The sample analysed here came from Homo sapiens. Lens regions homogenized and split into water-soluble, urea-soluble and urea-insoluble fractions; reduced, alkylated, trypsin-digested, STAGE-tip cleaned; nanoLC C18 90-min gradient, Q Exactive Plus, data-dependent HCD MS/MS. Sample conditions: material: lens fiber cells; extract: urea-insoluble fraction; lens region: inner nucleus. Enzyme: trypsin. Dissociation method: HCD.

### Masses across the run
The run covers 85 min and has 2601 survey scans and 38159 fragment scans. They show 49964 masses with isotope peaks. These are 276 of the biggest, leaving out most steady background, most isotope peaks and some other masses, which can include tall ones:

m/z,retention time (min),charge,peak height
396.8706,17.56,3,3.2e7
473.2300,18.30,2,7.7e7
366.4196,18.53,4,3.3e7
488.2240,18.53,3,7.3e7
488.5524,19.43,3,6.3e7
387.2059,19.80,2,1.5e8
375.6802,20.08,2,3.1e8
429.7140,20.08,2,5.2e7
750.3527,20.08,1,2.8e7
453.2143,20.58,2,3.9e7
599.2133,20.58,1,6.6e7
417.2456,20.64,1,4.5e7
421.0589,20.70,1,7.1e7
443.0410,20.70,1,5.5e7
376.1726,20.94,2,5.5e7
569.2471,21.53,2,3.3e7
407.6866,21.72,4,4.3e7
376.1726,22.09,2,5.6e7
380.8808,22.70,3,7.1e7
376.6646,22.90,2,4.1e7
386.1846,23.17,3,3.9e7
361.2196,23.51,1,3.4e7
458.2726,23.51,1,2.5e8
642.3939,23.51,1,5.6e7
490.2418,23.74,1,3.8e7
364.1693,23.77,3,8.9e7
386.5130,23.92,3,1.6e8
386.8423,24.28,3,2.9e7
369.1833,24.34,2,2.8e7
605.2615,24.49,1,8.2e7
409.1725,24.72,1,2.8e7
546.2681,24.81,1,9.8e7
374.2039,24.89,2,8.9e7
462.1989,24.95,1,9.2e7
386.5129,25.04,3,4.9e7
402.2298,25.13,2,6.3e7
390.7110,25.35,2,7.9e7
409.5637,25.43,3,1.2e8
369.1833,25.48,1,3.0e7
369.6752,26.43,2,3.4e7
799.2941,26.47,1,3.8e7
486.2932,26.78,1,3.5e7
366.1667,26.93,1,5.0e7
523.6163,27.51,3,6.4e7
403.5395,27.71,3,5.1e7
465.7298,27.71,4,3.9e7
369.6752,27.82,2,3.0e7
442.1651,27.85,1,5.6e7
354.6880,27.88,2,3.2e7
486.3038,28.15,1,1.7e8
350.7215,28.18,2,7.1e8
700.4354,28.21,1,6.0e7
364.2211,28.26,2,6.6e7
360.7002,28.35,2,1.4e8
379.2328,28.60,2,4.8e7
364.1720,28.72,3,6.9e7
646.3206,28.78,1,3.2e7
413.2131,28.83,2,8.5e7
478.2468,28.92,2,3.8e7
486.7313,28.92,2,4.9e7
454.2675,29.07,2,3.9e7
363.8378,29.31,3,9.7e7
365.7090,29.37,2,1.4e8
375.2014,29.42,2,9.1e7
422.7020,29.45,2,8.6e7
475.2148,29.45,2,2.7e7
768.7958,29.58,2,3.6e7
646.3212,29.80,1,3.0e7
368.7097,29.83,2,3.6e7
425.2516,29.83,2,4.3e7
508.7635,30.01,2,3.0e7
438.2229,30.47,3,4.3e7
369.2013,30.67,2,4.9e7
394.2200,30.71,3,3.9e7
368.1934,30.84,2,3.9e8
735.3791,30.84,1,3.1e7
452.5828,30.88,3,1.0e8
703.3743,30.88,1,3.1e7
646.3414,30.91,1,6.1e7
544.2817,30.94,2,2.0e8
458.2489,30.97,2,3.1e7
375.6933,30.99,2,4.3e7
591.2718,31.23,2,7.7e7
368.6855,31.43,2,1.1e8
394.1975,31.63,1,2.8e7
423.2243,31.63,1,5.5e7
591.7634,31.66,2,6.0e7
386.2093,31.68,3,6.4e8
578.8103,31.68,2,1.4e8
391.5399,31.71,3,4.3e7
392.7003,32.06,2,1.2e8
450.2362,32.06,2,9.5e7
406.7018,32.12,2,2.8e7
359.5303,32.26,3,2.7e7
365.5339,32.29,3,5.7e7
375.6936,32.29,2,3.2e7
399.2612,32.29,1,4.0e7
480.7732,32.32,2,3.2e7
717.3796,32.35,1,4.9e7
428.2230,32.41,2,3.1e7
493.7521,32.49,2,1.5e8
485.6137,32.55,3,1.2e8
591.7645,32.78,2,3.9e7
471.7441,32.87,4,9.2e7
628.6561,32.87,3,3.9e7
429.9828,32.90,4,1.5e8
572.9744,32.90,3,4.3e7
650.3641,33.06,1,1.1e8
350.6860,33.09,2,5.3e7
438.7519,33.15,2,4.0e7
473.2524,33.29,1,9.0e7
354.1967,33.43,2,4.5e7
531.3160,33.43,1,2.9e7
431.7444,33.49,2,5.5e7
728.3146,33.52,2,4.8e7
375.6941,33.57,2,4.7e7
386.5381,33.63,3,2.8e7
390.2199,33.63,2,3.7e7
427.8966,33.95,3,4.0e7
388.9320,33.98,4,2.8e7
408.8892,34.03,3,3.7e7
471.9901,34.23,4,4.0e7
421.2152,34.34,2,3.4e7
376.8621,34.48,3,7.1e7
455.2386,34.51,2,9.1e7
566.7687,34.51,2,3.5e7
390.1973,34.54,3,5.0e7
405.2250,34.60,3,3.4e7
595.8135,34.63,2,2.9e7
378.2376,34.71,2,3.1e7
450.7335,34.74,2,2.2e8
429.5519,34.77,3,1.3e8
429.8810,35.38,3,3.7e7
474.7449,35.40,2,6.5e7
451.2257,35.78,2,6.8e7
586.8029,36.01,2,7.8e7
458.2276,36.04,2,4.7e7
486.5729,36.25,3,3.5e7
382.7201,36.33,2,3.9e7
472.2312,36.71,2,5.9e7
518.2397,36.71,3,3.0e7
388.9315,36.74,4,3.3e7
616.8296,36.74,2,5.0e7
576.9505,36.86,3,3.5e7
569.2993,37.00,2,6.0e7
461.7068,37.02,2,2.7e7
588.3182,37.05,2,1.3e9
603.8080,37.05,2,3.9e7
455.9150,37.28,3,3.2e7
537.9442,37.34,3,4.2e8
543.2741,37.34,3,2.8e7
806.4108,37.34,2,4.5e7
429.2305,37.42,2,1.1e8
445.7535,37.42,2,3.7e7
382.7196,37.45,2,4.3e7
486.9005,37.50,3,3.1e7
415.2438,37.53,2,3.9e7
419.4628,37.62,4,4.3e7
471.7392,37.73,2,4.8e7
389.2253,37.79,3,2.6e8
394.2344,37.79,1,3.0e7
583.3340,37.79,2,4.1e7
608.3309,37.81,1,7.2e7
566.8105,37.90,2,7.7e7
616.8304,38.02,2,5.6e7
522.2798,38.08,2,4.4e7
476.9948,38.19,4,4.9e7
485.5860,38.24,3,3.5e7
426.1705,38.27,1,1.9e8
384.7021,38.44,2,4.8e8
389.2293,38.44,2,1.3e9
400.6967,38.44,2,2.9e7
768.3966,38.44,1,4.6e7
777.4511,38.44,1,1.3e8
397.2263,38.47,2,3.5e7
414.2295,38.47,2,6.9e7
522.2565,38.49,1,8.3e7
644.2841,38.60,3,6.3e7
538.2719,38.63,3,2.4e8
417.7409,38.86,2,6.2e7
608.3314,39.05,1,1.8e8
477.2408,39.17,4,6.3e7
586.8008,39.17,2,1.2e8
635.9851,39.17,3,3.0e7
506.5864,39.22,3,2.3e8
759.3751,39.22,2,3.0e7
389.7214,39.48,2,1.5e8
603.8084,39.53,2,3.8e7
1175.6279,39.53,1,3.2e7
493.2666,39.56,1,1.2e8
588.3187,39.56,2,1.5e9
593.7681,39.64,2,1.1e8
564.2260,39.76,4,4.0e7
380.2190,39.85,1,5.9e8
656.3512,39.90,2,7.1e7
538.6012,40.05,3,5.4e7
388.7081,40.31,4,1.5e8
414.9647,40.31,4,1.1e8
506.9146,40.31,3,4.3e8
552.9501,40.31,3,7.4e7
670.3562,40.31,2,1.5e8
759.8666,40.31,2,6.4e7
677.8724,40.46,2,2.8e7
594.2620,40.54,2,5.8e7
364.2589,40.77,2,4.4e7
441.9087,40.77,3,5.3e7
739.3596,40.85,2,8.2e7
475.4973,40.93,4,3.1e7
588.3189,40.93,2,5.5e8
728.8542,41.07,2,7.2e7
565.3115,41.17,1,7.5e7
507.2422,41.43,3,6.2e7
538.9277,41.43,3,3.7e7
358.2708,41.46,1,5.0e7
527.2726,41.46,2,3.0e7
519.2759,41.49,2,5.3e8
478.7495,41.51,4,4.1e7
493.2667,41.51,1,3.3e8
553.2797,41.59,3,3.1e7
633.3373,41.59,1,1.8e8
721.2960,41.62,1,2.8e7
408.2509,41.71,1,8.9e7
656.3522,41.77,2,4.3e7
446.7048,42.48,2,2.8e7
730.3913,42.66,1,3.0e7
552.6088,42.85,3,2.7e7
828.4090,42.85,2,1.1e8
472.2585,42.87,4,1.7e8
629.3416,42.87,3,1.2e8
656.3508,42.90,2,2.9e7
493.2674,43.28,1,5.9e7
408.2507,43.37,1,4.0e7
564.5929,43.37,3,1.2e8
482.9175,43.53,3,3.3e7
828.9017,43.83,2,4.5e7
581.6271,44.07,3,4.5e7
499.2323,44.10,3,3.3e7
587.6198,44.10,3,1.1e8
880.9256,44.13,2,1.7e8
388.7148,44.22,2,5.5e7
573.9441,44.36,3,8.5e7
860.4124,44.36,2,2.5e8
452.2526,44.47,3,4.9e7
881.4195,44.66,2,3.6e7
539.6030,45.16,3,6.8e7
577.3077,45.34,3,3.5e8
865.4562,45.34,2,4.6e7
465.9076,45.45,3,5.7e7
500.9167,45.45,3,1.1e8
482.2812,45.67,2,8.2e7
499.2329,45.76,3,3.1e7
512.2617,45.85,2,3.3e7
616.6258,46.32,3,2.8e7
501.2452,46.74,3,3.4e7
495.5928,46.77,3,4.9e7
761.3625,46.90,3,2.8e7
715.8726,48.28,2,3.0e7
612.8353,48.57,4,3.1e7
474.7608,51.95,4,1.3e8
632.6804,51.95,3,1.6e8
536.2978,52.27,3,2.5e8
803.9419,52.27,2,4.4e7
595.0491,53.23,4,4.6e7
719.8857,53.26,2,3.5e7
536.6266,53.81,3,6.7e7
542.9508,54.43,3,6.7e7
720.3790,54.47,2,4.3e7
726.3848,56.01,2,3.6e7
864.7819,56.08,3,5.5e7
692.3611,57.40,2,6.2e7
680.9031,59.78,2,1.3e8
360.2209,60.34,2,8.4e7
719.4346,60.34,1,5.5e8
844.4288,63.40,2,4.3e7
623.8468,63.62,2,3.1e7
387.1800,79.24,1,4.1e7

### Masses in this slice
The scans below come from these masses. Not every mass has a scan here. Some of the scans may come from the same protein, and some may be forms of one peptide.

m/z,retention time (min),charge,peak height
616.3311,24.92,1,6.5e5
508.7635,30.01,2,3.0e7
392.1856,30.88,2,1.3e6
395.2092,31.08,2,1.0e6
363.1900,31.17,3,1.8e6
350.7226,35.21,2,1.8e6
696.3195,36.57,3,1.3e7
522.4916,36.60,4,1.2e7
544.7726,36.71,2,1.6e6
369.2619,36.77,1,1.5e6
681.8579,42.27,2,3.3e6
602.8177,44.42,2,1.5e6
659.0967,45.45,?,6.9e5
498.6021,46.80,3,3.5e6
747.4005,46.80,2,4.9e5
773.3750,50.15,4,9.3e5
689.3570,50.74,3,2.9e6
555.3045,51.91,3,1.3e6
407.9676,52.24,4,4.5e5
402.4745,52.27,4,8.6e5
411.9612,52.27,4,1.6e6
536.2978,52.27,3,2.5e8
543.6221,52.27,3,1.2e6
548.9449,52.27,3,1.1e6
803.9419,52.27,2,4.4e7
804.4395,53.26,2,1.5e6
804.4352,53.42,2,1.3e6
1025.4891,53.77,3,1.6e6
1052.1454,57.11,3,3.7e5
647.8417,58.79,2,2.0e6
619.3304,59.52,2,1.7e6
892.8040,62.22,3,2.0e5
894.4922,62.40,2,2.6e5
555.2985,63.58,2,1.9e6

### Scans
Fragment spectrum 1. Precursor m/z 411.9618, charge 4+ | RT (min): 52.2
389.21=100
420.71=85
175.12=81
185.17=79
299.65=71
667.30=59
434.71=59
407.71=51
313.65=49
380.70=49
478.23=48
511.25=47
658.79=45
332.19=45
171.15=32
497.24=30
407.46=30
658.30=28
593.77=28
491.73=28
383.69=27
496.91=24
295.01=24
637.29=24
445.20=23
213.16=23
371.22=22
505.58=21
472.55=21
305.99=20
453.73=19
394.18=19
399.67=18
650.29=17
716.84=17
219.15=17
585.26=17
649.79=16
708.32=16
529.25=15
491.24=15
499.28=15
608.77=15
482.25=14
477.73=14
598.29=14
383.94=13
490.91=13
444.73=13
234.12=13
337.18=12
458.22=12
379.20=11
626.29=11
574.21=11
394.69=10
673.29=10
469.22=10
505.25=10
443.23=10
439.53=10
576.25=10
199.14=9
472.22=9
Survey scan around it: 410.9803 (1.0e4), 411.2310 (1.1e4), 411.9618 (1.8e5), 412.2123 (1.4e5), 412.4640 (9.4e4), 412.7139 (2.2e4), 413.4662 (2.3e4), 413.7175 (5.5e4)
Best hit: LVVFELENFQGRR plus a calcium ion in place of two protons (+37.947 Da), site not determined
Assignment confidence: fairly high
Other contenders: none close
From: Beta-crystallin B1 (CRYBB1, P53674)
Fragment annotation:
175.12,y1
332.19,y5²⁺
389.21,y6²⁺
453.73,y7²⁺
593.77,y9²⁺
667.30,y10²⁺
445.20,y10³⁺
716.84,y11²⁺
478.23,y11³⁺
511.25,y12³⁺
383.69,y12⁴⁺
213.16,b2
626.29,b5
371.22,y3-NH3
380.70,y6-NH3²⁺
444.73,y7-H2O²⁺
585.26,y9-NH3²⁺
658.30,y10-H2O²⁺
658.79,y10-NH3²⁺
708.32,y11-NH3²⁺
185.17,a2
598.29,a5
407.46,parent-H2O⁴⁺
407.71,parent-NH3⁴⁺
171.15,int(VV-CO)
199.14,int(VV)
383.94,y12⁴⁺ isotope

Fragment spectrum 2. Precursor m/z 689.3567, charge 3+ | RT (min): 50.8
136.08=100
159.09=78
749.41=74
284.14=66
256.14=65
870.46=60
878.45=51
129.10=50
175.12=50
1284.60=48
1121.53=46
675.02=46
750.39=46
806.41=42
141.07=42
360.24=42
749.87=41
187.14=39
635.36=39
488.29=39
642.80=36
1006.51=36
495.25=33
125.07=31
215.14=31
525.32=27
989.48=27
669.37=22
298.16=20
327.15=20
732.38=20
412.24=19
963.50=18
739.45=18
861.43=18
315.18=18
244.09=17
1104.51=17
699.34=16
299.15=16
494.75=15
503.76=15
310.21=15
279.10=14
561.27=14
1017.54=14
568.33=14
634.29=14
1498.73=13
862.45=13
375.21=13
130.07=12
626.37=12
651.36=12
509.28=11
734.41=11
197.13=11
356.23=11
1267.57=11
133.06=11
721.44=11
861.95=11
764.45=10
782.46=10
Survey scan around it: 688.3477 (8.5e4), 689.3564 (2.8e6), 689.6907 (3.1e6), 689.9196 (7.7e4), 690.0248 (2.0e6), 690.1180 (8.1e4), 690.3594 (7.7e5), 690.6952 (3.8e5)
Best hit: unknown

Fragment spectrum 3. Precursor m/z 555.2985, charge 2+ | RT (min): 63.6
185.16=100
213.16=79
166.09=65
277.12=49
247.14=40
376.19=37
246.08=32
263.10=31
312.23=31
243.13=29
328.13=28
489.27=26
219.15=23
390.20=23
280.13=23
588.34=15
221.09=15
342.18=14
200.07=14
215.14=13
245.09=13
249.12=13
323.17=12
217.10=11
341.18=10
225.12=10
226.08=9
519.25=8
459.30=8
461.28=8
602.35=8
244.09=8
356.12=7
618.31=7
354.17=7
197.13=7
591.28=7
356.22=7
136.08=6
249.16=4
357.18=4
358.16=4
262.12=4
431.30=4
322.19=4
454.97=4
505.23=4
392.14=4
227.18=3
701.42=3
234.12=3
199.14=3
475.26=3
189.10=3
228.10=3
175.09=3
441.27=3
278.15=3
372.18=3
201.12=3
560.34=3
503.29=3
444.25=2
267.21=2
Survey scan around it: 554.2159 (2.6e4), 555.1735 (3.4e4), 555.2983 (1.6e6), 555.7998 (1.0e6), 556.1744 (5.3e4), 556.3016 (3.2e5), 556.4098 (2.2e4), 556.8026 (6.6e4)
Best hit: LVVFELENF
Assignment confidence: high
Other contenders: none close
From: Beta-crystallin B1 (CRYBB1, P53674)
Fragment annotation:
166.09,y1
280.13,y2
213.16,b2
312.23,b3
459.30,b4
588.34,b5
701.42,b6
262.12,y2-H2O
263.10,y2-NH3
392.14,y3-NH3
505.23,y4-NH3
185.16,a2
431.30,a4
357.18,int(LEN)
376.19,int(VFE)
390.20,int(FEL)
475.26,int(VVFE)
489.27,int(VFEL)
519.25,int(FELE)

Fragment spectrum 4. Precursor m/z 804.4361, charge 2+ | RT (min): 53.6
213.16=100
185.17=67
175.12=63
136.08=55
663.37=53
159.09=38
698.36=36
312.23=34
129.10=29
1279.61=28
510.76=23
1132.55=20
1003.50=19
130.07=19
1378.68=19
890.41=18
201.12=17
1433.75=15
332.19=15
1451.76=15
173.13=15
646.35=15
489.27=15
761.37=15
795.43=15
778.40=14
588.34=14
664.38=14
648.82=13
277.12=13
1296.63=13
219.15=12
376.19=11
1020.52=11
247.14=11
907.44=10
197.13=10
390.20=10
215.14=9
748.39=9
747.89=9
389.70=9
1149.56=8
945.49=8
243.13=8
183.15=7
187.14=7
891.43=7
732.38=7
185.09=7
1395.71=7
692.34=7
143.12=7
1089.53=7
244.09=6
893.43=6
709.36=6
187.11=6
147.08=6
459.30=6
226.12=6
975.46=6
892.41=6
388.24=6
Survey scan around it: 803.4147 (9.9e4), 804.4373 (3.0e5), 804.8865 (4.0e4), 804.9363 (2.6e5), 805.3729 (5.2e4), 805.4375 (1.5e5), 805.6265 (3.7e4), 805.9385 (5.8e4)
Against scan 1, this peptide measures about 36.96 Da lighter. The peaks in common include that scan's b2 and y1. Shifted by that mass, divided by the ion's charge: scan 1's y10²⁺ to 648.82, y11²⁺ to 698.36.
Best hit: LVVFELEN[Deamidated]FQGRR
Assignment confidence: high
Other contenders: none close
From: Beta-crystallin B1 (CRYBB1, P53674)
Fragment annotation:
175.12,y1
388.24,y3
663.37,y5
778.40,y6
389.70,y6²⁺
907.44,y7
1020.52,y8
510.76,y8²⁺
1149.56,y9
1296.63,y10
648.82,y10²⁺
1395.71,y11
698.36,y11²⁺
747.89,y12²⁺
213.16,b2
312.23,b3
459.30,b4
588.34,b5
945.49,b8
1433.75,b12
646.35,y5-NH3
761.37,y6-NH3
890.41,y7-NH3
1003.50,y8-NH3
1132.55,y9-NH3
1279.61,y10-NH3
1378.68,y11-NH3
185.17,a2
795.43,parent-H2O²⁺
215.14,int(EL-CO)
219.15,int(VF-CO)
243.13,int(EL)
247.14,int(VF)
277.12,int(FE)
376.19,int(VFE)
390.20,int(FEL)
489.27,int(VFEL)
748.39,y12²⁺ isotope

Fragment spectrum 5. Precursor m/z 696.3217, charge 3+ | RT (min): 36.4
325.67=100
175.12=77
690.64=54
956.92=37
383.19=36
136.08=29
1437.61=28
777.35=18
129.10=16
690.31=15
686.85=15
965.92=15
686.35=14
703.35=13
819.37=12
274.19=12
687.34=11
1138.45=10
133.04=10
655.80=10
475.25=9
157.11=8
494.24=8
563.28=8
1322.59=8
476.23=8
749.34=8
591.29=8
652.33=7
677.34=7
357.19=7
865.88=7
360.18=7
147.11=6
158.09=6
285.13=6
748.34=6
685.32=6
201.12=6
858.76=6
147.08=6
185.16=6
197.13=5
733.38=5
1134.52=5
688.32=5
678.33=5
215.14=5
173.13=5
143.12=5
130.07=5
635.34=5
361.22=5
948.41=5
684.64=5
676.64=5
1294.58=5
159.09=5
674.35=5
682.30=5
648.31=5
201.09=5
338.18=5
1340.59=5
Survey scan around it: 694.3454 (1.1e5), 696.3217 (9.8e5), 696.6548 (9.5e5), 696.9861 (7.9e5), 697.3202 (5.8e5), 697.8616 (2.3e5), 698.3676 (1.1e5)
Best hit: RAEFSGEC[Carbamidomethyl]SNLADRGFDR
Assignment confidence: high
Other contenders: none close
From: Beta-crystallin B1 (CRYBB1, P53674)
Fragment annotation:
175.12,y1
494.24,y4
325.67,y5²⁺
383.19,y6²⁺
475.25,y8²⁺
655.80,y11²⁺
865.88,y15²⁺
965.92,y17²⁺
357.19,b3
591.29,b5
648.31,b6
777.35,b7
1138.45,b10
1322.59,b12
1437.61,b13
956.92,b17²⁺
157.11,y1-H2O
158.09,y1-NH3
476.23,y4-H2O
748.34,y6-NH3
819.37,y7-NH3
1294.58,a12
690.31,parent-H2O³⁺
690.64,parent-NH3³⁺
201.09,int(AE)
133.04,imm C(cam)

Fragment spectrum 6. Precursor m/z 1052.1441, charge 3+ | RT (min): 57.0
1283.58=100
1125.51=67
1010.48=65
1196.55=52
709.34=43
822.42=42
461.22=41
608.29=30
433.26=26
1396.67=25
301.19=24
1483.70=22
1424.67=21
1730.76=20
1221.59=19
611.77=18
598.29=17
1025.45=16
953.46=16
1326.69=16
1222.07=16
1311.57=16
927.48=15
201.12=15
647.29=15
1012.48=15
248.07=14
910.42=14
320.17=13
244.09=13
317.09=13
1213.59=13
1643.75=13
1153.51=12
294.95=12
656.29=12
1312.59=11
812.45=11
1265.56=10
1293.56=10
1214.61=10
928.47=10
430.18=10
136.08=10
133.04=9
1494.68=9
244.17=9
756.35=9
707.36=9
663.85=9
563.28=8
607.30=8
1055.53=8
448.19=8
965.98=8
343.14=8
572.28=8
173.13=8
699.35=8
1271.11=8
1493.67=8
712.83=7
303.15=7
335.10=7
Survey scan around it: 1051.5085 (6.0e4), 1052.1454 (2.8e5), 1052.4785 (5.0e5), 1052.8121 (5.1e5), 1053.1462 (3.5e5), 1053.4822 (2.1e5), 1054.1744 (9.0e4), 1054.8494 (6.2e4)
Best hit: YRLPS[Phospho]NVDQSALSC[Carbamidomethyl]SLSADGMLTFC[Carbamidomethyl]GPK
Assignment confidence: high
Other contenders: none close
From: Alpha-crystallin A chain (CRYAA, P02489)
Fragment annotation:
244.17,y2
301.19,y3
461.22,y4
608.29,y5
709.34,y6
822.42,y7
953.46,y8
1010.48,y9
1125.51,y10
1196.55,y11
1283.58,y12
1396.67,y13
1483.70,y14
1643.75,y15
1730.76,y16
320.17,b2
433.26,b3
910.42,b7
1025.45,b8
1153.51,b9
1311.57,b11
656.29,b11²⁺
1424.67,b12
712.83,b12²⁺
756.35,b13²⁺
1265.56,y12-H2O
1312.59,y25-H3PO4²⁺
303.15,b2-NH3
812.45,b7-H3PO4
927.48,b8-H3PO4
1055.53,b9-H3PO4
611.77,b10-H2O²⁺
1213.59,b11-H3PO4
1293.56,b11-H2O
607.30,b11-H3PO4²⁺
647.29,b11-H2O²⁺
1326.69,b12-H3PO4
663.85,b12-H3PO4²⁺
1493.67,b13-H2O
1494.68,b13-NH3
707.36,b13-H3PO4²⁺
173.13,int(LS-CO)
201.12,int(LS)
244.09,int(DQ)
248.07,int(SC[Carbamidomethyl])
317.09,int(SC[Carbamidomethyl]S-H2O)
335.10,int(SC[Carbamidomethyl]S)
448.19,int(LSC[Carbamidomethyl]S)
133.04,imm C(cam)
136.08,imm Y

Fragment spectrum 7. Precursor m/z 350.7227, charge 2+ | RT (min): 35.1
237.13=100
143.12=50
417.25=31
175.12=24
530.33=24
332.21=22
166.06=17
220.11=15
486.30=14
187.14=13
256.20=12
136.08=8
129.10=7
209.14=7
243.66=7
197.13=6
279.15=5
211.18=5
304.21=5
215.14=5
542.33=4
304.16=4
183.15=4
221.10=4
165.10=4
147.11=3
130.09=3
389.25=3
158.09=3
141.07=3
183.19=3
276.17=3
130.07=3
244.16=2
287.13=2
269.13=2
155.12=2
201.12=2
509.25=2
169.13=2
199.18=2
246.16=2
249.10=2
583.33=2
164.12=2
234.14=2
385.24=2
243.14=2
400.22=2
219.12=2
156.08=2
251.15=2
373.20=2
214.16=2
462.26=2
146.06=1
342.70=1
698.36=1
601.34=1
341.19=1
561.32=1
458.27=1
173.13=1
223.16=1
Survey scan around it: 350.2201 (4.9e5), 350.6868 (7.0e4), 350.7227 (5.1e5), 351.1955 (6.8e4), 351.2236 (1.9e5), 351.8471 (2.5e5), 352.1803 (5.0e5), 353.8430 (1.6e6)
Best hit: no peptide assigned

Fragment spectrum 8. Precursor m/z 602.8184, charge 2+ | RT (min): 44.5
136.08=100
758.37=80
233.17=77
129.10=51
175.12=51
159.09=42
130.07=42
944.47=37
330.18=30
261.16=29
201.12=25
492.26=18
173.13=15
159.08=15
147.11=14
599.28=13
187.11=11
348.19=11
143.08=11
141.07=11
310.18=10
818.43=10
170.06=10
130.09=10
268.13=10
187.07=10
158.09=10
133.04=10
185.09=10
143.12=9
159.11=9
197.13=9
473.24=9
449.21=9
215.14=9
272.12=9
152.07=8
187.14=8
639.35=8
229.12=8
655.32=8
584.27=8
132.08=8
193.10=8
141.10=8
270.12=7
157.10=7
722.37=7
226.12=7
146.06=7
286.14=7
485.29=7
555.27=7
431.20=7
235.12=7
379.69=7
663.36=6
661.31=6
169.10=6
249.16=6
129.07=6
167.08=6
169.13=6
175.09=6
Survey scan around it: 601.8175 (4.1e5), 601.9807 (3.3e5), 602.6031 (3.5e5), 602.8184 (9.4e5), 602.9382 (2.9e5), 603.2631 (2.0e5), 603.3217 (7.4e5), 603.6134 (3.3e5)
Best hit: FLSVPSTYYK
Assignment confidence: high
Other contenders: none close
From: 4-hydroxyphenylpyruvate dioxygenase (HPD, P32754)
Fragment annotation:
147.11,y1
310.18,y2
473.24,y3
758.37,y6
379.69,y6²⁺
944.47,y8
261.16,b2
348.19,b3
129.10,y1-H2O
130.09,y1-NH3
330.18,b3-H2O
233.17,a2
157.10,int(PS-CO)
159.11,int(SV-CO)
167.08,int(PS-H2O)
169.10,int(SV-H2O)
169.13,int(VP-CO)
173.13,int(LS-CO)
185.09,int(PS)
187.11,int(SV)
197.13,int(VP)
201.12,int(LS)
268.13,int(PST-H2O)
286.14,int(PST)
449.21,int(PSTY)
136.08,imm Y

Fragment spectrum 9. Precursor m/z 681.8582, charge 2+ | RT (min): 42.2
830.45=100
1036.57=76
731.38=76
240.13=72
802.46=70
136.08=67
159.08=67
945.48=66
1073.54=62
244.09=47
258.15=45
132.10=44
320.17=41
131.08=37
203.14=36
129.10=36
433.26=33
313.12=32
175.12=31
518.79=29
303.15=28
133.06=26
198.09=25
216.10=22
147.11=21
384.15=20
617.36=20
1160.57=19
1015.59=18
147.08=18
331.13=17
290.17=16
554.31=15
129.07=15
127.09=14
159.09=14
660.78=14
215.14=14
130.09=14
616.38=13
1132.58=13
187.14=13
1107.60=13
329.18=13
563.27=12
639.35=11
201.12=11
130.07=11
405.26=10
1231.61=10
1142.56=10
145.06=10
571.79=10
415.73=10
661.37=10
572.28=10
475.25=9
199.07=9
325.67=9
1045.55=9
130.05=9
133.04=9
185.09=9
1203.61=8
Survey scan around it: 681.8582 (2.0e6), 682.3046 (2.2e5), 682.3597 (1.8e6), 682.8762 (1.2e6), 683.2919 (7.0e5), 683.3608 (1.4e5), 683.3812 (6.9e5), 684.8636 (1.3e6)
Best hit: YRLPSNVDQSAL
Assignment confidence: high
Other contenders: none close
From: Alpha-crystallin A chain (CRYAA, P02489)
Fragment annotation:
132.10,y1
203.14,y2
290.17,y3
320.17,b2
433.26,b3
731.38,b6
830.45,b7
415.73,b7²⁺
945.48,b8
1073.54,b9
1160.57,b10
1231.61,b11
303.15,b2-NH3
1142.56,b10-H2O
571.79,b10-H2O²⁺
572.28,b10-NH3²⁺
405.26,a3
802.46,a7
1045.55,a9
1132.58,a10
1203.61,a11
313.12,int(DQS-H2O)
331.13,int(DQS)
136.08,imm Y

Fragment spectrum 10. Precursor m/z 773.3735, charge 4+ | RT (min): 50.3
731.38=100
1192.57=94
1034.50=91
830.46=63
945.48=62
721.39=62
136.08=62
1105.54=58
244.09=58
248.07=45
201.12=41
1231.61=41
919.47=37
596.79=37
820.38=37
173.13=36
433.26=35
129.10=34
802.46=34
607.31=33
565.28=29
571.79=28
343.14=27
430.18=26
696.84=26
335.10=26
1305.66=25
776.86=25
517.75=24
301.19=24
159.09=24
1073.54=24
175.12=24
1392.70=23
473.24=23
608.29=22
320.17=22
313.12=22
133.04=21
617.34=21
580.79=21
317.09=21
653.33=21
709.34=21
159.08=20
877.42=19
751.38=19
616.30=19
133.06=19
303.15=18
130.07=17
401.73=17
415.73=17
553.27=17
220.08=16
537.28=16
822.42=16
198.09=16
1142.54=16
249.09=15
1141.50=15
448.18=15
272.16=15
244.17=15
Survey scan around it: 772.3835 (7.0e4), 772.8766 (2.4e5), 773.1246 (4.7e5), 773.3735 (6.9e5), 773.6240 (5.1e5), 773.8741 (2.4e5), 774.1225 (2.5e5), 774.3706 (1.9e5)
Compared with scan 6, this peptide measures about 63.95 Da lighter. Shared peaks include scan 6's b2, b3, y2, y3, y5, y6 and y7.
Best hit: YRLPSNVDQSALSC[Carbamidomethyl]SLSADGM[Oxidation]LTFC[Carbamidomethyl]GPK
Assignment confidence: fairly high
Other contenders: none close
From: Alpha-crystallin A chain (CRYAA, P02489)
Fragment annotation:
244.17,y2
301.19,y3
608.29,y5
709.34,y6
822.42,y7
1141.50,y10
320.17,b2
433.26,b3
617.34,b5
731.38,b6
830.46,b7
415.73,b7²⁺
945.48,b8
473.24,b8²⁺
1073.54,b9
537.28,b9²⁺
580.79,b10²⁺
1231.61,b11
616.30,b11²⁺
129.10,y1-H2O
303.15,b2-NH3
571.79,b10-H2O²⁺
607.31,b11-H2O²⁺
802.46,a7
244.09,int(ADG)
272.16,int(SAL)
317.09,int(SC[Carbamidomethyl]S-H2O)
335.10,int(SC[Carbamidomethyl]S)
448.18,int(LSC[Carbamidomethyl]S)
133.04,imm C(cam)
136.08,imm Y

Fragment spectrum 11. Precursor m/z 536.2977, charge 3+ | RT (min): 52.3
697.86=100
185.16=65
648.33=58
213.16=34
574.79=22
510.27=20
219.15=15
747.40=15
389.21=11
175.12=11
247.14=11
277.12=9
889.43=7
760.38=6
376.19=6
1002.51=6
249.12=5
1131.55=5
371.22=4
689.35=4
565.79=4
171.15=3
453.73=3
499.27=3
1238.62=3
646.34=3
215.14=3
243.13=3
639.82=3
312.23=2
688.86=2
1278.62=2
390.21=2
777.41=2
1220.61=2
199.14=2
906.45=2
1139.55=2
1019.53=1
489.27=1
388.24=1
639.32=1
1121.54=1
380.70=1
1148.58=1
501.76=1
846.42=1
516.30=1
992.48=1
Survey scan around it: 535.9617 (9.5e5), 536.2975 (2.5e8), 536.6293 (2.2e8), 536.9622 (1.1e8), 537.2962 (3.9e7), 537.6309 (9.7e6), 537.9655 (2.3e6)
Compared with scan 4, this peptide measures about 0.99 Da lighter. Shared peaks include scan 4's b2, b3, y1 and y3. Shifted by that mass, divided by the ion's charge: that scan's y6 to 777.41, y6²⁺ to 389.21, y7 to 906.45, y8 to 1019.53, y8²⁺ to 510.27.
Best hit: LVVFELENFQGRR
Assignment confidence: high
Other contenders: none close
From: Beta-crystallin B1 (CRYBB1, P53674)
Fragment annotation:
175.12,y1
388.24,y3
516.30,y4
777.41,y6
389.21,y6²⁺
906.45,y7
453.73,y7²⁺
1019.53,y8
510.27,y8²⁺
1148.58,y9
574.79,y9²⁺
648.33,y10²⁺
697.86,y11²⁺
747.40,y12²⁺
213.16,b2
312.23,b3
371.22,y3-NH3
499.27,y4-NH3
646.34,y5-NH3
760.38,y6-NH3
380.70,y6-NH3²⁺
889.43,y7-NH3
1002.51,y8-NH3
501.76,y8-NH3²⁺
1131.55,y9-NH3
565.79,y9-H2O²⁺
1278.62,y10-NH3
639.32,y10-H2O²⁺
639.82,y10-NH3²⁺
688.86,y11-H2O²⁺
689.35,y11-NH3²⁺
185.16,a2
171.15,int(VV-CO)
199.14,int(VV)
215.14,int(EL-CO)
219.15,int(VF-CO)
243.13,int(EL)
247.14,int(VF)
249.12,int(FE-CO)
277.12,int(FE)
376.19,int(VFE)
390.21,int(FEL)

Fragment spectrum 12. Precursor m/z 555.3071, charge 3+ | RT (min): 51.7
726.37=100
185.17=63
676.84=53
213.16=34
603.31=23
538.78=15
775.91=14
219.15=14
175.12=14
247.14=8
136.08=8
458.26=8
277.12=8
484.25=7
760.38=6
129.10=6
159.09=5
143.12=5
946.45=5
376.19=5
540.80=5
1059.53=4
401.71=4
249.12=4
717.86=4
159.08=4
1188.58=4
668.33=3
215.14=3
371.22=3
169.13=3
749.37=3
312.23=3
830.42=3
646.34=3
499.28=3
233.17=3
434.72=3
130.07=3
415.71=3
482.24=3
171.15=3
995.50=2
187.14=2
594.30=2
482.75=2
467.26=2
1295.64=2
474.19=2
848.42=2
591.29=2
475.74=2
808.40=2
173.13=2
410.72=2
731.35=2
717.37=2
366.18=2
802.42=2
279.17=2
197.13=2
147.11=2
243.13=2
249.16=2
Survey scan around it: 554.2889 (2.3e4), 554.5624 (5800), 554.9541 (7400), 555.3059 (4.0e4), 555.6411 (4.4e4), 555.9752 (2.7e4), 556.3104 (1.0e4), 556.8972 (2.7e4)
Against scan 11, the neutral mass is about 57.03 Da heavier. Recurring here: scan 11's b2, b3 and y1. Moved by the same mass, divided by the ion's charge: scan 11's y7²⁺ to 482.24, y8²⁺ to 538.78, y9²⁺ to 603.31, y10²⁺ to 676.84, y11²⁺ to 726.37.
Best hit: LVVFELE[Carbamidomethyl]NFQGRR
Assignment confidence: medium
Other contenders: none close
From: Beta-crystallin B1 (CRYBB1, P53674), if the peptide is right
Fragment annotation:
175.12,y1
482.24,y7²⁺
538.78,y8²⁺
603.31,y9²⁺
676.84,y10²⁺
726.37,y11²⁺
775.91,y12²⁺
213.16,b2
312.23,b3
371.22,y3-NH3
499.28,y4-NH3
646.34,y5-NH3
760.38,y6-NH3
946.45,y7-NH3
1059.53,y8-NH3
1188.58,y9-NH3
594.30,y9-H2O²⁺
668.33,y10-NH3²⁺
717.37,y11-H2O²⁺
717.86,y11-NH3²⁺
185.17,a2
215.14,int(EL-CO)
219.15,int(VF-CO)
243.13,int(EL)
247.14,int(VF)
249.12,int(FE-CO)
277.12,int(FE)
376.19,int(VFE)

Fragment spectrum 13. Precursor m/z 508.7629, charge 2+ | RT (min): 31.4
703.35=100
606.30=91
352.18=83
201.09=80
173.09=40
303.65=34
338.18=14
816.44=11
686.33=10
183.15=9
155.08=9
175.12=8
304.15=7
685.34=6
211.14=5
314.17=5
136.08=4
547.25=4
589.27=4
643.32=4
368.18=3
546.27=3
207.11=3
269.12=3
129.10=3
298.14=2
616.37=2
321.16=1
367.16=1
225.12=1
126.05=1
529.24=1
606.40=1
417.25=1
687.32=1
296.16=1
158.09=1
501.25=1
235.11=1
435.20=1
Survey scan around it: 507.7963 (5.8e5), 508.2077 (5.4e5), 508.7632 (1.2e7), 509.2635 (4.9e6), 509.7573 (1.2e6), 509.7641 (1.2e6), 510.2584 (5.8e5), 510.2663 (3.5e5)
Best hit: AELPPGNYR
Assignment confidence: high
Other contenders: none close
From: Beta-crystallin B1 (CRYBB1, P53674)
Fragment annotation:
175.12,y1
338.18,y2
606.30,y5
303.65,y5²⁺
703.35,y6
352.18,y6²⁺
816.44,y7
201.09,b2
314.17,b3
158.09,y1-NH3
321.16,y2-NH3
435.20,y3-NH3
589.27,y5-NH3
686.33,y6-NH3
296.16,b3-H2O
173.09,a2
155.08,int(PG)
183.15,int(LP-CO)
211.14,int(LP)
269.12,int(PGN)
529.24,int(PPGNY)
136.08,imm Y

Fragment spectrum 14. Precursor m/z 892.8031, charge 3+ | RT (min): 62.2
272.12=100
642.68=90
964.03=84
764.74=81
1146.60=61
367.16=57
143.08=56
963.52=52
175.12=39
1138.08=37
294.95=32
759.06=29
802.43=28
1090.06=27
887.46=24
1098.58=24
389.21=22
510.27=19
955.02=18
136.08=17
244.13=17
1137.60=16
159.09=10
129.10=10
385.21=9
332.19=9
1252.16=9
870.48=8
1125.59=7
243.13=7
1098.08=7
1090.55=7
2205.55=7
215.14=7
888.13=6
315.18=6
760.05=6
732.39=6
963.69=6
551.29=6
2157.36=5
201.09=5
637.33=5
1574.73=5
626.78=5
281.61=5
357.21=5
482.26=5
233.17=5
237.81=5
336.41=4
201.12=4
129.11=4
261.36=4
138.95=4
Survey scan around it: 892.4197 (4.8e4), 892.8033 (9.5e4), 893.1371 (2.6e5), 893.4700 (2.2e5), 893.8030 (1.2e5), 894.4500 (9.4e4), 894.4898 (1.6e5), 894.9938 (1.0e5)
Best hit: AAELPPGN[Deamidated]YRLVVFELENFQGRR
Assignment confidence: low
Other contenders: none close
From: Beta-crystallin B1 (CRYBB1, P53674), if the peptide is right
Fragment annotation:
175.12,y1
332.19,y5²⁺
389.21,y6²⁺
510.27,y8²⁺
963.52,y15²⁺
1098.08,y18²⁺
1146.60,y19²⁺
802.43,y20³⁺
143.08,b2
272.12,b3
385.21,b4
482.26,b5
955.02,y15-NH3²⁺
1137.60,y19-H2O²⁺
1138.08,y19-NH3²⁺
244.13,a3
201.09,int(AE)
215.14,int(EL-CO)
243.13,int(EL)
367.16,int(PPGN[Deamidated])
129.11,imm R
136.08,imm Y
964.03,y15²⁺ isotope

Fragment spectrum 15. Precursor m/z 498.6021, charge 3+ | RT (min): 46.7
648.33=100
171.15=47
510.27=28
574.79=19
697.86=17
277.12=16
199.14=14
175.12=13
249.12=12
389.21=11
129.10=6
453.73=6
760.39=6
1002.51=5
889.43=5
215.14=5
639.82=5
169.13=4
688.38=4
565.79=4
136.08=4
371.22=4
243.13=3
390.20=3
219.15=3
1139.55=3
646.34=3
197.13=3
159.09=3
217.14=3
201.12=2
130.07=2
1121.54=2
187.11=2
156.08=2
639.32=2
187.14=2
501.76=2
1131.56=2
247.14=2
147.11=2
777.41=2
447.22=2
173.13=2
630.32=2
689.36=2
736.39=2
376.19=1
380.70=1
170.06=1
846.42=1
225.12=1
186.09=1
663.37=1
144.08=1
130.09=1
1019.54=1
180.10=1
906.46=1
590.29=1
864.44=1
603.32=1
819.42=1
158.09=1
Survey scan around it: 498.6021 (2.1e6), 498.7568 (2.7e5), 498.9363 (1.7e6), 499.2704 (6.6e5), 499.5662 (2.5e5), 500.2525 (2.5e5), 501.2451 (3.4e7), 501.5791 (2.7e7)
Relative to scan 11, the neutral mass is about 113.09 Da lighter. Shared peaks include scan 11's y6²⁺, y7, y7²⁺, y8, y8²⁺, y9²⁺, y10²⁺ and y11²⁺. Moved by the same mass: that scan's b3 to 199.14 (b2 here).
Best hit: VVFELENFQGRR
Assignment confidence: high
Other contenders: none close
From: Beta-crystallin B1 (CRYBB1, P53674)
Fragment annotation:
175.12,y1
663.37,y5
777.41,y6
389.21,y6²⁺
906.46,y7
453.73,y7²⁺
1019.54,y8
510.27,y8²⁺
574.79,y9²⁺
648.33,y10²⁺
697.86,y11²⁺
199.14,b2
158.09,y1-NH3
371.22,y3-NH3
646.34,y5-NH3
760.39,y6-NH3
380.70,y6-NH3²⁺
889.43,y7-NH3
1002.51,y8-NH3
501.76,y8-NH3²⁺
1131.56,y9-NH3
565.79,y9-H2O²⁺
639.32,y10-H2O²⁺
639.82,y10-NH3²⁺
171.15,a2
215.14,int(EL-CO)
219.15,int(VF-CO)
225.12,int(EL-H2O)
243.13,int(EL)
247.14,int(VF)
249.12,int(FE-CO)
277.12,int(FE)
376.19,int(VFE)
390.20,int(FEL)

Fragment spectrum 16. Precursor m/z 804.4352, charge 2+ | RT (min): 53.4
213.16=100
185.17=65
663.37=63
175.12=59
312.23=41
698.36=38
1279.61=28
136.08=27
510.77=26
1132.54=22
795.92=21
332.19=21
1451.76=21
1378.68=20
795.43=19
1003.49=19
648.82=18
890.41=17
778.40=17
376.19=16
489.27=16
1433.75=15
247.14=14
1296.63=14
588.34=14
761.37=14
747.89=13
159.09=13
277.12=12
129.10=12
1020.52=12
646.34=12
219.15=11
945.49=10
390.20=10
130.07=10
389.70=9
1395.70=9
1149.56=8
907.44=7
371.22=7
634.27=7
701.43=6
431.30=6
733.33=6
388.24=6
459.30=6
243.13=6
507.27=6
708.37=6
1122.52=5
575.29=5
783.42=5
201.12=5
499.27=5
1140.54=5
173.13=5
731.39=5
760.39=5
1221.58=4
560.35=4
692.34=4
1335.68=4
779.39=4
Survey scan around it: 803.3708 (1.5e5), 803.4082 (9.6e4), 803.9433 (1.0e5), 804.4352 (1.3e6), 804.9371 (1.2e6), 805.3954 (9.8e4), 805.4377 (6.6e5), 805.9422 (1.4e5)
The same precursor as scan 4 and at about the same time. The peaks in common include that scan's y8, y8²⁺, y9, y10, y10²⁺, y11, y11²⁺ and y12²⁺.
Best hit: LVVFELEN[Deamidated]FQGRR
Assignment confidence: high
Other contenders: none close
From: Beta-crystallin B1 (CRYBB1, P53674)
Fragment annotation:
175.12,y1
388.24,y3
663.37,y5
778.40,y6
389.70,y6²⁺
907.44,y7
1020.52,y8
510.77,y8²⁺
1149.56,y9
575.29,y9²⁺
1296.63,y10
648.82,y10²⁺
1395.70,y11
698.36,y11²⁺
747.89,y12²⁺
213.16,b2
312.23,b3
459.30,b4
588.34,b5
701.43,b6
945.49,b8
1433.75,b12
371.22,y3-NH3
499.27,y4-NH3
646.34,y5-NH3
761.37,y6-NH3
890.41,y7-NH3
1003.49,y8-NH3
1132.54,y9-NH3
1279.61,y10-NH3
1378.68,y11-NH3
708.37,b12-H2O²⁺
185.17,a2
431.30,a4
560.35,a5
795.43,parent-H2O²⁺
795.92,parent-NH3²⁺
219.15,int(VF-CO)
243.13,int(EL)
247.14,int(VF)
277.12,int(FE)
376.19,int(VFE)
390.20,int(FEL)
489.27,int(VFEL)

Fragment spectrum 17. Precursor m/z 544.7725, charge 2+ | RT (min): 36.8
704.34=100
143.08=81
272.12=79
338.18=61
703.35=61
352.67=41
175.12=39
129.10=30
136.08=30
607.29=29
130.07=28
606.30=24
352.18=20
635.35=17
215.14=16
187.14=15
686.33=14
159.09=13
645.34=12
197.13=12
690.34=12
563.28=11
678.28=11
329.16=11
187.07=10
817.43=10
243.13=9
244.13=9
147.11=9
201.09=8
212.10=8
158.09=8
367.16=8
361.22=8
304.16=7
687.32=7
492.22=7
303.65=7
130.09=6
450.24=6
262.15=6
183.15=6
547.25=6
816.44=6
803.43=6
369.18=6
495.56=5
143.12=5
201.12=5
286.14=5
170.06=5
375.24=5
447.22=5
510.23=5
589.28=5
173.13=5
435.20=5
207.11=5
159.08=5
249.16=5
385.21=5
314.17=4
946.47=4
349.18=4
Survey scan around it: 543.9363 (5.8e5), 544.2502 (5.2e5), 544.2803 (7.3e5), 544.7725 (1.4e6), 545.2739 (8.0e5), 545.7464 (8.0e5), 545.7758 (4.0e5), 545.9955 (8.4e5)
Best hit: AAELPPGN[Deamidated]YR
Assignment confidence: high
Other contenders: none close
From: Beta-crystallin B1 (CRYBB1, P53674)
Fragment annotation:
175.12,y1
338.18,y2
510.23,y4
607.29,y5
704.34,y6
352.67,y6²⁺
817.43,y7
946.47,y8
143.08,b2
272.12,b3
385.21,b4
158.09,y1-NH3
435.20,y3-H2O
492.22,y4-H2O
687.32,y6-NH3
244.13,a3
201.09,int(AE)
215.14,int(EL-CO)
243.13,int(EL)
314.17,int(AEL)
367.16,int(PPGN[Deamidated])
136.08,imm Y

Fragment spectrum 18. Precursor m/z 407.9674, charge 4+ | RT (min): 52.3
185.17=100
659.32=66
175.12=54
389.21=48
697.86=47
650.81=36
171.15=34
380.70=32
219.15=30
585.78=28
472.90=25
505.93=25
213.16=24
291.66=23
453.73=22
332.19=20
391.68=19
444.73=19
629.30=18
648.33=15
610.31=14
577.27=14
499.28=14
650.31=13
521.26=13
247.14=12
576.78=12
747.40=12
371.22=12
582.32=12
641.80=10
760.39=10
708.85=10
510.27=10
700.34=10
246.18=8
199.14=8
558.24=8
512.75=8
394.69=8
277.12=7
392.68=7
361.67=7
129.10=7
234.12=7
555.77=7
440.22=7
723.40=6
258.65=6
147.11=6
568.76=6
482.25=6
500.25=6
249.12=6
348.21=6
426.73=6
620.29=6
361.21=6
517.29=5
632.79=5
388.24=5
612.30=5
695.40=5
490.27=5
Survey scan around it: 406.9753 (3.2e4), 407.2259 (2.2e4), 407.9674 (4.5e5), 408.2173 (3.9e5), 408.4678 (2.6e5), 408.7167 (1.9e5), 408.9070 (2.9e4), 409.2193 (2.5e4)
Relative to scan 11, this peptide measures about 21.97 Da heavier. Recurring here: scan 11's b2, y1, y3, y6²⁺, y7²⁺ and y8²⁺. Moved by the same mass, divided by the ion's charge: scan 11's y9²⁺ to 585.78, y10²⁺ to 659.32, y11²⁺ to 708.85.
Best hit: LVVFELENFQGRR plus a sodium ion in place of a proton (+21.982 Da), site not determined
Assignment confidence: fairly high
Other contenders: none close
From: Beta-crystallin B1 (CRYBB1, P53674)
Fragment annotation:
175.12,y1
388.24,y3
258.65,y4²⁺
332.19,y5²⁺
389.21,y6²⁺
453.73,y7²⁺
510.27,y8²⁺
585.78,y9²⁺
659.32,y10²⁺
708.85,y11²⁺
472.90,y11³⁺
505.93,y12³⁺
213.16,b2
610.31,b5
723.40,b6
371.22,y3-NH3
499.28,y4-NH3
760.39,y6-NH3
380.70,y6-NH3²⁺
444.73,y7-H2O²⁺
576.78,y9-H2O²⁺
577.27,y9-NH3²⁺
650.31,y10-H2O²⁺
650.81,y10-NH3²⁺
700.34,y11-NH3²⁺
185.17,a2
171.15,int(VV-CO)
199.14,int(VV)
219.15,int(VF-CO)
247.14,int(VF)

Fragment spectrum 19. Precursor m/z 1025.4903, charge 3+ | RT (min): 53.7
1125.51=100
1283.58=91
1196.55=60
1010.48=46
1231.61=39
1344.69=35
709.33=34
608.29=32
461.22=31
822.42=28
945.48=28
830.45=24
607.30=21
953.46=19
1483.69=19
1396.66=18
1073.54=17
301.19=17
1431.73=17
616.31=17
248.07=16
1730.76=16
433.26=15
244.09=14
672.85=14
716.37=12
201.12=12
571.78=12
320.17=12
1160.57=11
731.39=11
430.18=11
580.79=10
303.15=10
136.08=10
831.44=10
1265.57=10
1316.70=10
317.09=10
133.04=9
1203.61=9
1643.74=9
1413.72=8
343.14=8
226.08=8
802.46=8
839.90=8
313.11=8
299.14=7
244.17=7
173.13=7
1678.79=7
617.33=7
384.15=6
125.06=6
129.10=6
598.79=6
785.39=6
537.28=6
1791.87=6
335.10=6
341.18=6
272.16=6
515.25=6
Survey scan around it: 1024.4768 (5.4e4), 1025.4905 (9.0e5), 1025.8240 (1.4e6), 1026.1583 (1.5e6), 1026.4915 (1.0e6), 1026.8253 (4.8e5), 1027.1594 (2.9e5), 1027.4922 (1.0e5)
Against scan 10, this peptide measures about 16.02 Da lighter. The peaks in common include scan 10's b10²⁺, b11, b11²⁺, y2, y3, y5, y6 and y7. Shifted by that mass: that scan's y10 to 1125.51.
Best hit: YRLPSNVDQSALSC[Carbamidomethyl]SLSADGMLTFC[Carbamidomethyl]GPK
Assignment confidence: high
Other contenders: none close
From: Alpha-crystallin A chain (CRYAA, P02489)
Fragment annotation:
244.17,y2
301.19,y3
461.22,y4
608.29,y5
709.33,y6
822.42,y7
953.46,y8
1010.48,y9
1125.51,y10
1196.55,y11
1283.58,y12
1396.66,y13
1483.69,y14
1643.74,y15
1730.76,y16
320.17,b2
433.26,b3
731.39,b6
830.45,b7
945.48,b8
1073.54,b9
537.28,b9²⁺
1160.57,b10
580.79,b10²⁺
1231.61,b11
616.31,b11²⁺
1344.69,b12
672.85,b12²⁺
1431.73,b13
716.37,b13²⁺
1678.79,b15
839.90,b15²⁺
1791.87,b16
129.10,y1-H2O
1265.57,y12-H2O
303.15,b2-NH3
571.78,b10-H2O²⁺
607.30,b11-H2O²⁺
1413.72,b13-H2O
802.46,a7
1203.61,a11
1316.70,a12
173.13,int(LS-CO)
201.12,int(LS)
244.09,int(DQ)
248.07,int(SC[Carbamidomethyl])
272.16,int(SAL)
299.14,int(PSN)
317.09,int(SC[Carbamidomethyl]S-H2O)
335.10,int(SC[Carbamidomethyl]S)
133.04,imm C(cam)
136.08,imm Y

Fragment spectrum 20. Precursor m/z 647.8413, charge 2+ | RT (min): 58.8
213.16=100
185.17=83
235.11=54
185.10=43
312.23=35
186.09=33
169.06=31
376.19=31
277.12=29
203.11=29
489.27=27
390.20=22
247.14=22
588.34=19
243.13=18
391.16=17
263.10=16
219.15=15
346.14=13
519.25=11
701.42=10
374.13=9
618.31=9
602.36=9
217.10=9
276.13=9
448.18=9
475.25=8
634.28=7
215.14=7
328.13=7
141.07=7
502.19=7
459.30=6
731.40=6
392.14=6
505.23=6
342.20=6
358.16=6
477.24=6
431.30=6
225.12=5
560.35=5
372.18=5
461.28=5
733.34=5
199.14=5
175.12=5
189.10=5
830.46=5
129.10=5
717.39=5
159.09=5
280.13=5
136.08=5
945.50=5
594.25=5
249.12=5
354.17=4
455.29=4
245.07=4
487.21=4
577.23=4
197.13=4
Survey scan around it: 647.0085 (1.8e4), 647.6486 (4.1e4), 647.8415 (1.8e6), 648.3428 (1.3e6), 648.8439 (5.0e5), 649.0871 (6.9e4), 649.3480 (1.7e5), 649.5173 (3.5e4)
Against scan 3, the neutral mass is about 185.09 Da heavier. Shared peaks include that scan's b2, b3, b4, b5 and b6.
Best hit: LVVFELENFQG
Assignment confidence: high
Other contenders: none close
From: Beta-crystallin B1 (CRYBB1, P53674)
Fragment annotation:
594.25,y5
213.16,b2
312.23,b3
459.30,b4
588.34,b5
701.42,b6
830.46,b7
186.09,y2-H2O
448.18,y4-NH3
577.23,y5-NH3
185.17,a2
431.30,a4
560.35,a5
354.17,int(ELE-H2O)
372.18,int(ELE)
376.19,int(VFE)
390.20,int(FEL)
391.16,int(ENF)
475.25,int(VVFE)
489.27,int(VFEL)
519.25,int(FELE)

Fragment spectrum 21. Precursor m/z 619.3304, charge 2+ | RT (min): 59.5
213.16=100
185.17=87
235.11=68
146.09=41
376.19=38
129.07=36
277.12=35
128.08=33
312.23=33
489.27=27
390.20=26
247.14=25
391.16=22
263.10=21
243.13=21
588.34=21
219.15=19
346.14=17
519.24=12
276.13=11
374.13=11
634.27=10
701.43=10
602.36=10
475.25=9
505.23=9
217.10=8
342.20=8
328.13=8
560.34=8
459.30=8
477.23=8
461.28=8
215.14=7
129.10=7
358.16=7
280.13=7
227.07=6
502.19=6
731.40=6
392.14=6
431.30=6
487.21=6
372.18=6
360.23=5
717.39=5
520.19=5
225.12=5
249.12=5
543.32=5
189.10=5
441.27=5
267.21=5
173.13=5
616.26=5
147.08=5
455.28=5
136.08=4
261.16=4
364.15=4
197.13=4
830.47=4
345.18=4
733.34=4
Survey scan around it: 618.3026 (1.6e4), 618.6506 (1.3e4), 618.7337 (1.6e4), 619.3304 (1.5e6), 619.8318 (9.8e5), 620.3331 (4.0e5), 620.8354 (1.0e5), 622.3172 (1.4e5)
Against scan 20, this peptide measures about 57.02 Da lighter. Recurring here: that scan's b2, b3, b4, b5, b6 and b7.
Best hit: LVVFELENFQ
Assignment confidence: high
Other contenders: none close
From: Beta-crystallin B1 (CRYBB1, P53674)
Fragment annotation:
147.08,y1
213.16,b2
312.23,b3
459.30,b4
588.34,b5
701.43,b6
830.47,b7
129.07,y1-H2O
276.13,y2-H2O
277.12,y2-NH3
391.16,y3-NH3
185.17,a2
431.30,a4
560.34,a5
372.18,int(ELE)
376.19,int(VFE)
390.20,int(FEL)
489.27,int(VFEL)
519.24,int(FELE)

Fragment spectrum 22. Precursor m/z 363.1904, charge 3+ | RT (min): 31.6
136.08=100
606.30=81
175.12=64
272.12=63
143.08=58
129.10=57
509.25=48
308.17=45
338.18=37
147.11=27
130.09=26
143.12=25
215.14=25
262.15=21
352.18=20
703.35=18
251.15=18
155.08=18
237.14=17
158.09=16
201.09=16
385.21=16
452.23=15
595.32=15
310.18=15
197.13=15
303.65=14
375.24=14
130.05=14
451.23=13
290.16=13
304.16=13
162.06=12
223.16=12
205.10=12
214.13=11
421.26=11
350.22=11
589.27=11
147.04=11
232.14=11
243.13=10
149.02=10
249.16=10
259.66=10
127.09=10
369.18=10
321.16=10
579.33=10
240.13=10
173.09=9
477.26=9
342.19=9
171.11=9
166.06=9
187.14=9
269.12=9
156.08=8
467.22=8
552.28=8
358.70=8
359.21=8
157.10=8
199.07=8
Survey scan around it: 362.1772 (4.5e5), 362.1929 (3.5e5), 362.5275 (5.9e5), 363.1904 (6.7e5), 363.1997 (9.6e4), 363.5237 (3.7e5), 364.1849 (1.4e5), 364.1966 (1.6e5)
Compared with scan 17, this peptide measures about 0.98 Da lighter. Shared peaks include scan 17's b2, b3, b4, y1 and y2. Moved by the same mass, divided by the ion's charge: that scan's y4 to 509.25, y5 to 606.30, y6 to 703.35, y6²⁺ to 352.18.
Best hit: AAELPPGNYR
Assignment confidence: high
Other contenders: none close
From: Beta-crystallin B1 (CRYBB1, P53674)
Fragment annotation:
175.12,y1
338.18,y2
452.23,y3
509.25,y4
606.30,y5
303.65,y5²⁺
703.35,y6
352.18,y6²⁺
143.08,b2
272.12,b3
385.21,b4
158.09,y1-NH3
321.16,y2-NH3
589.27,y5-NH3
127.09,int(PG-CO)
155.08,int(PG)
173.09,int(AE-CO)
201.09,int(AE)
215.14,int(EL-CO)
243.13,int(EL)
269.12,int(PGN)
136.08,imm Y

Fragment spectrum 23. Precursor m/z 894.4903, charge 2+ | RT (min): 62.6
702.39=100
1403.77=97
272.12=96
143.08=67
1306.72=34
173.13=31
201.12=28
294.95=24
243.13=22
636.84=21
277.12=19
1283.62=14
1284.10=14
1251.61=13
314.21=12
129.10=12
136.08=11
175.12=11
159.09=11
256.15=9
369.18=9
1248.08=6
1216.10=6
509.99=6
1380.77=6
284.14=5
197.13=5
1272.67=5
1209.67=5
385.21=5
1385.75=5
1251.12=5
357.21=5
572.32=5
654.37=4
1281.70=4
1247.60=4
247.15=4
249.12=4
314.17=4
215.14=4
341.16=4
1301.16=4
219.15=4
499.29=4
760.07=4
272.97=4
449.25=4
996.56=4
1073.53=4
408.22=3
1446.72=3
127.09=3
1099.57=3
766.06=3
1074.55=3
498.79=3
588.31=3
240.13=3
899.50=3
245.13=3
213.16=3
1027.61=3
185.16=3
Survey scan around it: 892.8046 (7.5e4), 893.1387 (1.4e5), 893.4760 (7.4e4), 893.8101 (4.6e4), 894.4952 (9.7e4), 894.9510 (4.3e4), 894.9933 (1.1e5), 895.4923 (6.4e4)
Against scan 22, this peptide measures about 700.42 Da heavier. Shared peaks include scan 22's b2, b3 and b4. Shifted by that mass, divided by the ion's charge: scan 22's y4 to 1209.67 (y10 here), y5 to 1306.72 (y11 here), y6 to 1403.77 (y12 here), y6²⁺ to 702.39 (y12²⁺ here).
Best hit: AAELPPGNYRLVVFEL
Assignment confidence: fairly high
Other contenders: none close
From: Beta-crystallin B1 (CRYBB1, P53674)
Fragment annotation:
408.22,y3
1209.67,y10
1306.72,y11
1403.77,y12
702.39,y12²⁺
143.08,b2
272.12,b3
385.21,b4
1281.70,b12
1380.77,b13
243.13,y2-H2O
1385.75,y12-H2O
357.21,a4
185.16,int(LV-CO)
213.16,int(LV)
219.15,int(VF-CO)
247.15,int(VF)
249.12,int(FE-CO)
277.12,int(FE)
314.17,int(AEL)
136.08,imm Y

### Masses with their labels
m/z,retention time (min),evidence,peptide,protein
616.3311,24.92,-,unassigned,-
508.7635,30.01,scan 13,AELPPGNYR,CRYBB1
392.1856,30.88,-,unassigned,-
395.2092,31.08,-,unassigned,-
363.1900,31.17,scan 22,AAELPPGNYR,CRYBB1
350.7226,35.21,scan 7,unassigned,-
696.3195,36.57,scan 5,RAEFSGEC[Carbamidomethyl]SNLADRGFDR,CRYBB1
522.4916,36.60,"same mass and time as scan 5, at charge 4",RAEFSGEC[Carbamidomethyl]SNLADRGFDR,CRYBB1
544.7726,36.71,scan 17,AAELPPGN[Deamidated]YR,CRYBB1
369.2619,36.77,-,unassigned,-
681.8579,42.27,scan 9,YRLPSNVDQSAL,CRYAA
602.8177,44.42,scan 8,FLSVPSTYYK,HPD
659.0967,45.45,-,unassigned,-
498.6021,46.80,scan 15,VVFELENFQGRR,CRYBB1
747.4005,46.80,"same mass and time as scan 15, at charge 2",VVFELENFQGRR,CRYBB1
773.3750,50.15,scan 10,YRLPSNVDQSALSC[Carbamidomethyl]SLSADGM[Oxidation]LTFC[Carbamidomethyl]GPK,CRYAA
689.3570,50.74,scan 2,unassigned,-
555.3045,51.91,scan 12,LVVFELE[Carbamidomethyl]NFQGRR (uncertain),"CRYBB1, if the peptide is right"
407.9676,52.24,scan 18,LVVFELENFQGRR + a sodium ion in place of a proton (+21.982 Da) (site open),CRYBB1
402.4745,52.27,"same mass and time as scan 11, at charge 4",LVVFELENFQGRR,CRYBB1
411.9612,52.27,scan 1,"LVVFELENFQGRR and a calcium ion in place of two protons (+37.947 Da), position not fixed by the fragments",CRYBB1
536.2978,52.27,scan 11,LVVFELENFQGRR,CRYBB1
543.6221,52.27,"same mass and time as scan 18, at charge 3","LVVFELENFQGRR, carrying a sodium ion in place of a proton (+21.982 Da) at an undetermined site",CRYBB1
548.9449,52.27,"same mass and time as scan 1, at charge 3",LVVFELENFQGRR with a calcium ion in place of two protons (+37.947 Da); the site is not settled,CRYBB1
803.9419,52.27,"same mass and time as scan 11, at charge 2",LVVFELENFQGRR,CRYBB1
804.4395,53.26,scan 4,LVVFELEN[Deamidated]FQGRR,CRYBB1
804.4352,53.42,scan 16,LVVFELEN[Deamidated]FQGRR,CRYBB1
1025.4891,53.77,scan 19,YRLPSNVDQSALSC[Carbamidomethyl]SLSADGMLTFC[Carbamidomethyl]GPK,CRYAA
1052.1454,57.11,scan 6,YRLPS[Phospho]NVDQSALSC[Carbamidomethyl]SLSADGMLTFC[Carbamidomethyl]GPK,CRYAA
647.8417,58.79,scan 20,LVVFELENFQG,CRYBB1
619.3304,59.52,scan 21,LVVFELENFQ,CRYBB1
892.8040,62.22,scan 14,AAELPPGN[Deamidated]YRLVVFELENFQGRR (only a guess),"CRYBB1, if the peptide is right"
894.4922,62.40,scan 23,AAELPPGNYRLVVFEL,CRYBB1
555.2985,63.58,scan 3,LVVFELENF,CRYBB1

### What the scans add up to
- Scans 1, 3, 4, 5, 11, 13, 15, 16, 17, 18, 20, 21, 22 and 23: 9 peptides of Beta-crystallin B1 (CRYBB1, P53674). These scans cover residues 51-90 of its 252 residues. Scans 12 and 14 may belong here too.
- Scans 6, 9, 10 and 19: 2 peptides of Alpha-crystallin A chain (CRYAA, P02489). These scans cover residues 118-145 of its 173 residues.